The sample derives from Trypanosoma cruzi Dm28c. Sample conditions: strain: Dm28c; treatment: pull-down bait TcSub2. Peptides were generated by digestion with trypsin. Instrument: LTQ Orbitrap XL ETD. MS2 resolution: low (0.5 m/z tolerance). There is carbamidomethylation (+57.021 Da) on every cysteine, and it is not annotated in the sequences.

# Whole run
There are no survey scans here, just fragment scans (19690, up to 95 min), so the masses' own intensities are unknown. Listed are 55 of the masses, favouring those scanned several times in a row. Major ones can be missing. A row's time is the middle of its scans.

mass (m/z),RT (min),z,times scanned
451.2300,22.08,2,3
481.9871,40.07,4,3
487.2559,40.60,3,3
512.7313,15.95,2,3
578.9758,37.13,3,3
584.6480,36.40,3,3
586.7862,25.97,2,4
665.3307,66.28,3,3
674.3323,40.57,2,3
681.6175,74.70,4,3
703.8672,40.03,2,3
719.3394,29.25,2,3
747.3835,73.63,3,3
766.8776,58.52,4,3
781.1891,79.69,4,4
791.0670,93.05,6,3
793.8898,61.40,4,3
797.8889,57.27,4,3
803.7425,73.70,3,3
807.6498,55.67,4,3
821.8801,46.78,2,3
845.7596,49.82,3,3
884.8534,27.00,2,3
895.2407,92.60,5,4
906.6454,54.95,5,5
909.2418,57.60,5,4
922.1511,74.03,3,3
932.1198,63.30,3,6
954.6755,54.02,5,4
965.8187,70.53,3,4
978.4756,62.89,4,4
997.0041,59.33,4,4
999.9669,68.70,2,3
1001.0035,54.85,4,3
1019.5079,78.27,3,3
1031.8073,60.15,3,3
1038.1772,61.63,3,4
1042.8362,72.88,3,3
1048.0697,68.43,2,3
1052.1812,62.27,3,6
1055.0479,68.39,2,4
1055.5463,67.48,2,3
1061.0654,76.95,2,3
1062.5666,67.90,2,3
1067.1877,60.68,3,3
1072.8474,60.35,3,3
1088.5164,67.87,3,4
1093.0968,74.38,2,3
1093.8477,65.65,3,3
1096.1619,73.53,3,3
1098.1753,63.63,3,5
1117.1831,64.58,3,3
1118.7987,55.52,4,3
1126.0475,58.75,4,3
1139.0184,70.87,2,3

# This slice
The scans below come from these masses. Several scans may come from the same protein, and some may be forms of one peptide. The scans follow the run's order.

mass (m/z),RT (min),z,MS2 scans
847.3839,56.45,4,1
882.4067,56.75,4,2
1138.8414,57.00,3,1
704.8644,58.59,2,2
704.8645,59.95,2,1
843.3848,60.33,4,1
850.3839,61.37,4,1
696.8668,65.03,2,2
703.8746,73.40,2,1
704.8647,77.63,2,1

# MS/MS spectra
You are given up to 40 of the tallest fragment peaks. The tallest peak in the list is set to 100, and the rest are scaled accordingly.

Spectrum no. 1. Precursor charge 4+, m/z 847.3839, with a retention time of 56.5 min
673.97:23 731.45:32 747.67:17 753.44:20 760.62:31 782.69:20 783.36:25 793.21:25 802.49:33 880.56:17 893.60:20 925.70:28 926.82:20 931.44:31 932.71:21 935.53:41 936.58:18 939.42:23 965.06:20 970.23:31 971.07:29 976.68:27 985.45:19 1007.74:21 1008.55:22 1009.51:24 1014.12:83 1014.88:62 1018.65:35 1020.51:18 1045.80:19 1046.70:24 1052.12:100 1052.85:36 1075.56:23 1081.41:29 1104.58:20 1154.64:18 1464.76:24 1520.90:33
Putative IDs:
1. EAESCDCLQGFQICHSLGGGTGSGM[+15.9949]GTLLISK	0.90
Protein: Tubulin beta chain (P08562)
Fragment annotation:
| m/z | ion |
|---|---|
| 935.53 | y9+ |
| 1018.65 | b17++ |
| 1520.90 | b29++ |
| 731.45 | y7+ |
| 1009.51 | b17-H2O++ |
| 1464.76 | y16+ |
| 1075.56 | b19++ |
| 1045.80 | y21++ |
| 936.58 | y9+ isotope |
| 1154.64 | b21++ |

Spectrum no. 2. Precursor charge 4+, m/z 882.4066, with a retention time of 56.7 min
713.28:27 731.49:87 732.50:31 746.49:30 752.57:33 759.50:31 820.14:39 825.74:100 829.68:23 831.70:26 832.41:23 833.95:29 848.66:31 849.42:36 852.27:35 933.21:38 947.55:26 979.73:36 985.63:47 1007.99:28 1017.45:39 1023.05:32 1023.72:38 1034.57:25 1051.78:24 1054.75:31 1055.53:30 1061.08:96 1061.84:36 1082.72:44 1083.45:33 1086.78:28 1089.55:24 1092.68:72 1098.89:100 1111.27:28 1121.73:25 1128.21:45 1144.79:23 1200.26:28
Putative IDs:
1. KEAESCDCLQGFQICHSLGGGTGSGMGTLLIS[+27.9949]K	0.15
2. KEAESCDCLQGFQICHSLGGGTGSGMGT[+27.9949]LLISK	0.10
3. KEAESCDCLQGFQICHSLGGGTGS[+27.9949]GMGTLLISK	0.05
The fragments leave the site open.
Protein: Tubulin beta chain (P08562), if the peptide is right
Fragment annotation under the best match:
| m/z | ion |
|---|---|
| 1082.72 | b18++ |
| 820.14 | b7+ |
| 759.50 | y7+ |
| 833.95 | b14++ |
| 1111.27 | b19++ |
| 713.28 | b12++ |
| 947.55 | y9+ |
| 1034.57 | y10+ |
| 1051.78 | y21++ or b30+++ |
| 1089.55 | b31+++ |
| 1144.79 | y23-H2O++ |

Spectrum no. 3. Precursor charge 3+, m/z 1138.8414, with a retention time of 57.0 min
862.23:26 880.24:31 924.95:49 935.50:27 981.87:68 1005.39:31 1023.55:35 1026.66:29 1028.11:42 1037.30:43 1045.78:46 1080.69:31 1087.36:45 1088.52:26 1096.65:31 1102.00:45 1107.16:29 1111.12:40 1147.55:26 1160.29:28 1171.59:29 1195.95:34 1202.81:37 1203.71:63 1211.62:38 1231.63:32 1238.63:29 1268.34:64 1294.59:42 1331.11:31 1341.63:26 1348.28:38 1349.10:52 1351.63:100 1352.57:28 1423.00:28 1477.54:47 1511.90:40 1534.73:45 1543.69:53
Putative IDs:
1. [+27.9949]-EAESCDCLQGFQICHSLGGGTGSGM[+15.9949]GTLLISK	0.20
2. EAES[+27.9949]CDCLQGFQICHSLGGGTGSGM[+15.9949]GTLLISK	0.15
The fragments leave the site open.
Protein: Tubulin beta chain (P08562), if the peptide is right
Fragment annotation under the best match:
| m/z | ion |
|---|---|
| 1351.63 | y15+ |
| 981.87 | y20++ |
| 1268.34 | y25++ |
| 924.95 | y19++ |
| 1045.78 | y21++ |
| 1534.73 | b29++ |
| 1294.59 | y14+ |
| 1211.62 | y24++ |
| 1348.28 | y26++ |
| 880.24 | b7+ |
| 1160.29 | b10-H2O+ or b21-NH3++ |
| 1352.57 | y15+ isotope |
| 935.50 | y9+ |
| 862.23 | b7-H2O+ |
| 1147.55 | y23++ |

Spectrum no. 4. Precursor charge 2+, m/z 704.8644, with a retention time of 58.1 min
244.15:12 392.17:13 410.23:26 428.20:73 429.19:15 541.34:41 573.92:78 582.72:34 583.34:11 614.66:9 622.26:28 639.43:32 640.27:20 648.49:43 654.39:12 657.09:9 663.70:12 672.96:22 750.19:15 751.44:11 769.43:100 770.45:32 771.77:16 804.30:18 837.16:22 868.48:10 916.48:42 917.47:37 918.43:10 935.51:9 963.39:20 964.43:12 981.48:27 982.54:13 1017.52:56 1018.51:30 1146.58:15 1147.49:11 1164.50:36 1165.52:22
Putative IDs:
1. IMM[+15.9949]TFS[+27.9949]IIPSPK	0.90
Protein: Tubulin beta chain (P08562)
Fragment annotation:
| m/z | ion |
|---|---|
| 769.43 | y7+ |
| 428.20 | y4+ |
| 1017.52 | y9+ |
| 648.49 | y11++ |
| 916.48 | y8+ |
| 541.34 | y5+ |
| 1164.50 | y10+ |
| 582.72 | y10++ |
| 770.45 | y7+ isotope |
| 1018.51 | y9+ isotope |
| 622.26 | b5-H2O+ |
| 981.48 | b8+ |
| 410.23 | y4-H2O+ |
| 963.39 | b8-H2O+ |
| 640.27 | b5+ |
| 1146.58 | y10-H2O+ |
| 429.19 | y4+ isotope |
| 392.17 | b3+ |
| 982.54 | b8+ isotope |
| 654.39 | y6+ |
| 244.15 | y2+ |
| 964.43 | b8-H2O+ isotope |
| 868.48 | b7+ |

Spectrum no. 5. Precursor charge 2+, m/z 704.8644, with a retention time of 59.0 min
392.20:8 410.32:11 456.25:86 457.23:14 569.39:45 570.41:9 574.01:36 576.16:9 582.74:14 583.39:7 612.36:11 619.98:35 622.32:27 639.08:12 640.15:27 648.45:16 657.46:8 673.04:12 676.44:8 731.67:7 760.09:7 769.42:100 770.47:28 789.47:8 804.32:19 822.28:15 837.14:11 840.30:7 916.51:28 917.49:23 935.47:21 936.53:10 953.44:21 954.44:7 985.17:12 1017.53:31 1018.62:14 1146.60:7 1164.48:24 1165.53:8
The same precursor as scan 4. A modification may sit on another residue here, which would move the fragments between the two sites. Recurring here: scan 4's b3+, b5+, y7+, y8+, y9+, y10+, y10++ and y11++.
Putative IDs:
1. IMM[+15.9949]TFSIIPS[+27.9949]PK	0.85
Protein: Tubulin beta chain (P08562)
Fragment annotation:
| m/z | ion |
|---|---|
| 769.42 | y7+ |
| 456.25 | y4+ |
| 569.39 | y5+ |
| 574.01 | y10-H2O++ |
| 1017.53 | y9+ |
| 770.47 | y7+ isotope |
| 916.51 | y8+ |
| 640.15 | b5+ |
| 622.32 | b5-H2O+ |
| 1164.48 | y10+ |
| 953.44 | b8+ |
| 935.47 | b8-H2O+ |
| 648.45 | y11++ |
| 822.28 | b7-H2O+ |
| 1018.62 | y9+ isotope |
| 457.23 | y4+ isotope |
| 582.74 | y10++ |
| 612.36 | a5+ |
| 936.53 | b8-H2O+ isotope |
| 570.41 | y5+ isotope |
| 392.20 | b3+ |
| 954.44 | b8+ isotope |
| 1146.60 | y10-H2O+ |
| 840.30 | b7+ |

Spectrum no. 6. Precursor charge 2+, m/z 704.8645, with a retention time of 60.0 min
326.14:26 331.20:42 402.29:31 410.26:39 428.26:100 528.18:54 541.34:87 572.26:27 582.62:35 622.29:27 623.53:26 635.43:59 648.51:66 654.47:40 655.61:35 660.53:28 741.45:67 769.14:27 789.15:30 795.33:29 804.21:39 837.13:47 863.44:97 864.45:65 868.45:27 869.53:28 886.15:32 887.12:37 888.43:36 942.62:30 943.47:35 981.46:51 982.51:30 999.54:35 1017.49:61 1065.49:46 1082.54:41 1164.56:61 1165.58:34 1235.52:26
Same precursor as scan 4, but 2 min later. A modification may sit on another residue here, which would move the fragments between the two sites. Shared peaks include that scan's b7+, b8+, y4+, y5+, y6+, y9+, y10+ and y11++.
Putative IDs:
1. IMM[+15.9949]T[+27.9949]FSIIPSPK	0.80
2. IMM[+15.9949]TFS[+27.9949]IIPSPK	0.10
The fragments leave the site open.
Protein: Tubulin beta chain (P08562)
Fragment annotation under the best match:
| m/z | ion |
|---|---|
| 428.26 | y4+ |
| 541.34 | y5+ |
| 741.45 | y7+ |
| 648.51 | y11++ |
| 1164.56 | y10+ |
| 1017.49 | y9+ |
| 981.46 | b8+ |
| 331.20 | y3+ |
| 654.47 | y6+ |
| 888.43 | y8+ |
| 982.51 | b8+ isotope |
| 868.45 | b7+ |

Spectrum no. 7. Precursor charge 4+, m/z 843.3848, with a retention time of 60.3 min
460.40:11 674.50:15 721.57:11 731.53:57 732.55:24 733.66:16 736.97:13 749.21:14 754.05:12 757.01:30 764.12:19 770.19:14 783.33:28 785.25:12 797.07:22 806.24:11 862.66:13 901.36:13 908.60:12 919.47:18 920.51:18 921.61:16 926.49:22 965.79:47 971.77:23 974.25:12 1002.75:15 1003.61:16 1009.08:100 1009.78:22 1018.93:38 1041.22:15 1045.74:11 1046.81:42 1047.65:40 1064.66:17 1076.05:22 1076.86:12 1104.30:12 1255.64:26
Putative IDs:
1. EAESCDCLQGFQICHSLGGGTGSGMGTLLISK	0.90
Protein: Tubulin beta chain (P08562)
Fragment annotation:
| m/z | ion |
|---|---|
| 731.53 | y7+ |
| 1046.81 | b18++ |
| 732.55 | y7+ isotope |
| 919.47 | y9+ |
| 674.50 | y6+ |
| 862.66 | y8+ |
| 1104.30 | b20++ |
| 460.40 | y4+ |

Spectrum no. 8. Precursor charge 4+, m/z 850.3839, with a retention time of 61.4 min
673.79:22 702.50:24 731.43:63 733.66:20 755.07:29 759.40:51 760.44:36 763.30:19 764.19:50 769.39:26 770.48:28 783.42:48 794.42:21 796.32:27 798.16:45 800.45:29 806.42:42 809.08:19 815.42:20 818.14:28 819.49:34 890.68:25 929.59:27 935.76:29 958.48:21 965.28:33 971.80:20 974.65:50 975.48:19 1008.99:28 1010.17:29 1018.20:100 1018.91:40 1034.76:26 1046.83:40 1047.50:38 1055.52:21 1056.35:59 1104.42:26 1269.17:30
Putative IDs:
1. EAESCDCLQGFQICHSLGGGTGSGMGTLLIS[+27.9949]K	0.20
2. EAESCDCLQGFQICHSLGGGTGSGMGT[+27.9949]LLISK	0.10
The fragments leave the site open.
Protein: Tubulin beta chain (P08562), if the peptide is right
Fragment annotation under the best match:
| m/z | ion |
|---|---|
| 759.40 | y7+ |
| 1046.83 | b18++ |
| 1018.91 | b17++ |
| 965.28 | b8+ |
| 929.59 | y9-H2O+ |
| 1104.42 | b20++ |
| 1034.76 | y10+ |
| 890.68 | y8+ |
| 702.50 | y6+ |

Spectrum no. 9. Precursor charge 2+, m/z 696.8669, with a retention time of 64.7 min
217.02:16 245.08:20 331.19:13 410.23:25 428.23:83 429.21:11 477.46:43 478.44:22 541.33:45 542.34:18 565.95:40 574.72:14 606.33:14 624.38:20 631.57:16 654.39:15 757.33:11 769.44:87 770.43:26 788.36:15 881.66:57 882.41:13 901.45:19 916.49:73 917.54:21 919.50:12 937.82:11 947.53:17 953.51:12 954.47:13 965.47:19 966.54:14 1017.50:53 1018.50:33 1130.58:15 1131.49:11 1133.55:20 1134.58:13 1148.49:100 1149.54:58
Compared with scan 4, this peptide measures about 16.00 Da lighter. The peaks in common include scan 4's y4+, y5+, y6+, y7+, y8+ and y9+. Moved by the same mass, divided by the ion's charge: that scan's b5+ to 624.38, b8+ to 965.47, y10+ to 1148.49, y10++ to 574.72.
Putative IDs:
1. IMMTFS[+27.9949]IIPSPK	0.90
Protein: Tubulin beta chain (P08562)
Fragment annotation:
| m/z | ion |
|---|---|
| 1148.49 | y10+ |
| 769.44 | y7+ |
| 428.23 | y4+ |
| 916.49 | y8+ |
| 1017.50 | y9+ |
| 541.33 | y5+ |
| 565.95 | y10-H2O++ |
| 1018.50 | y9+ isotope |
| 770.43 | y7+ isotope |
| 410.23 | y4-H2O+ |
| 917.54 | y8+ isotope |
| 245.08 | b2+ |
| 624.38 | b5+ |
| 965.47 | b8+ |
| 542.34 | y5+ isotope |
| 947.53 | b8-H2O+ |
| 217.02 | a2+ |
| 654.39 | y6+ |
| 1130.58 | y10-H2O+ |
| 574.72 | y10++ |
| 606.33 | b5-H2O+ |
| 966.54 | b8+ isotope |
| 331.19 | y3+ |
| 429.21 | y4+ isotope |

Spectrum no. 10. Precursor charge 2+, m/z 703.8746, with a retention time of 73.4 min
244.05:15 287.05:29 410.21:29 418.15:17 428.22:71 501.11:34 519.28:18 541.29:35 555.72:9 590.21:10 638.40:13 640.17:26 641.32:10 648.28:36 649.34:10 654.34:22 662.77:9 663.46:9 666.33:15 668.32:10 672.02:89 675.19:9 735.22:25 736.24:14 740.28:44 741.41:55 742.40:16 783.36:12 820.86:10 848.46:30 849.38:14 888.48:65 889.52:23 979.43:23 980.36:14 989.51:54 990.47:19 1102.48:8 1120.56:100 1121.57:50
Relative to scan 4, this peptide measures about 1.98 Da lighter. Recurring here: scan 4's y2+, y4+, y5+ and y6+.
Putative IDs:
1. [+26.0157]-IM[+15.9949]MTFSIIPSPK	0.80
Protein: Tubulin beta chain (P08562), if the peptide is right
Fragment annotation:
| m/z | ion |
|---|---|
| 1120.56 | y10+ |
| 428.22 | y4+ |
| 888.48 | y8+ |
| 741.41 | y7+ |
| 989.51 | y9+ |
| 1121.57 | y10+ isotope |
| 648.28 | b5-H2O+ |
| 541.29 | y5+ |
| 501.11 | b4-H2O+ |
| 848.46 | b7-H2O+ |
| 410.21 | y4-H2O+ |
| 287.05 | b2+ |
| 735.22 | b6-H2O+ |
| 889.52 | y8+ isotope |
| 979.43 | b8+ |
| 654.34 | y6+ |
| 990.47 | y9+ isotope |
| 519.28 | b4+ |
| 418.15 | b3+ |
| 742.40 | y7+ isotope |
| 244.05 | y2+ |
| 666.33 | b5+ |
| 849.38 | b7-H2O+ isotope |
| 736.24 | b6-H2O+ isotope |
| 980.36 | b8+ isotope |
| 649.34 | b5-H2O+ isotope |
| 1102.48 | y10-H2O+ |

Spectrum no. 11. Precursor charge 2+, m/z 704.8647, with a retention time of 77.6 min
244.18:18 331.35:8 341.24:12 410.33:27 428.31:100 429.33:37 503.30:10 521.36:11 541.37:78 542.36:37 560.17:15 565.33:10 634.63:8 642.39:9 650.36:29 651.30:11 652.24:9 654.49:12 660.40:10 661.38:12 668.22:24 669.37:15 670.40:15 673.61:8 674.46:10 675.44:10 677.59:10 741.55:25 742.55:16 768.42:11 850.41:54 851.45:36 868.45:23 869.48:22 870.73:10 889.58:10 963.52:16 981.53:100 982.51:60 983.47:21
The same precursor as scan 4, but 19 min later. A modification may sit on another residue here, which would move the fragments between the two sites. The peaks in common include scan 4's b7+, b8+, y2+, y4+, y5+ and y6+.
Putative IDs:
1. [+27.9949]-IM[+15.9949]MTFSIIPSPK	0.85
Protein: Tubulin beta chain (P08562)
Fragment annotation:
| m/z | ion |
|---|---|
| 428.31 | y4+ |
| 981.53 | b8+ |
| 541.37 | y5+ |
| 982.51 | b8+ isotope |
| 850.41 | b7-H2O+ |
| 542.36 | y5+ isotope |
| 429.33 | y4+ isotope |
| 851.45 | b7-H2O+ isotope |
| 650.36 | b5-H2O+ |
| 410.33 | y4-H2O+ |
| 741.55 | y7+ |
| 668.22 | b5+ |
| 868.45 | b7+ |
| 244.18 | y2+ |
| 963.52 | b8-H2O+ |
| 654.49 | y6+ |
| 651.30 | b5-H2O+ isotope |
| 521.36 | b4+ |
| 503.30 | b4-H2O+ |
| 331.35 | y3+ |
| 634.63 | y11++ |

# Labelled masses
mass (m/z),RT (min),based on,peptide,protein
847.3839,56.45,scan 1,EAESCDCLQGFQICHSLGGGTGSGM[+15.9949]GTLLISK,Tubulin beta chain (P08562)
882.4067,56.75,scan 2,KEAESCDCLQGFQICHSLGGGTGSGMGTLLIS[+27.9949]K (only a guess),"Tubulin beta chain (P08562), if the peptide is right"
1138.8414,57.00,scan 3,[+27.9949]-EAESCDCLQGFQICHSLGGGTGSGM[+15.9949]GTLLISK (only a guess),"Tubulin beta chain (P08562), if the peptide is right"
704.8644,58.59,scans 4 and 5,IMM[+15.9949]TFS[+27.9949]IIPSPK,Tubulin beta chain (P08562)
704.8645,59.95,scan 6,IMM[+15.9949]T[+27.9949]FSIIPSPK (site uncertain),Tubulin beta chain (P08562)
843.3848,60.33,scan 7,EAESCDCLQGFQICHSLGGGTGSGMGTLLISK,Tubulin beta chain (P08562)
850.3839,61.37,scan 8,EAESCDCLQGFQICHSLGGGTGSGMGTLLIS[+27.9949]K (only a guess),"Tubulin beta chain (P08562), if the peptide is right"
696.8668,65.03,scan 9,IMMTFS[+27.9949]IIPSPK,Tubulin beta chain (P08562)
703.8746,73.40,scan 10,[+26.0157]-IM[+15.9949]MTFSIIPSPK (uncertain),"Tubulin beta chain (P08562), if the peptide is right"
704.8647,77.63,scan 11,[+27.9949]-IM[+15.9949]MTFSIIPSPK,Tubulin beta chain (P08562)

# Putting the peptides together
- Scans 1, 4, 5, 6, 7, 9 and 11: 2 peptides of Tubulin beta chain (P08562). These scans cover residues 123-154 and 163-174 of its 442 residues. Scans 2, 3, 8 and 10 may belong here too.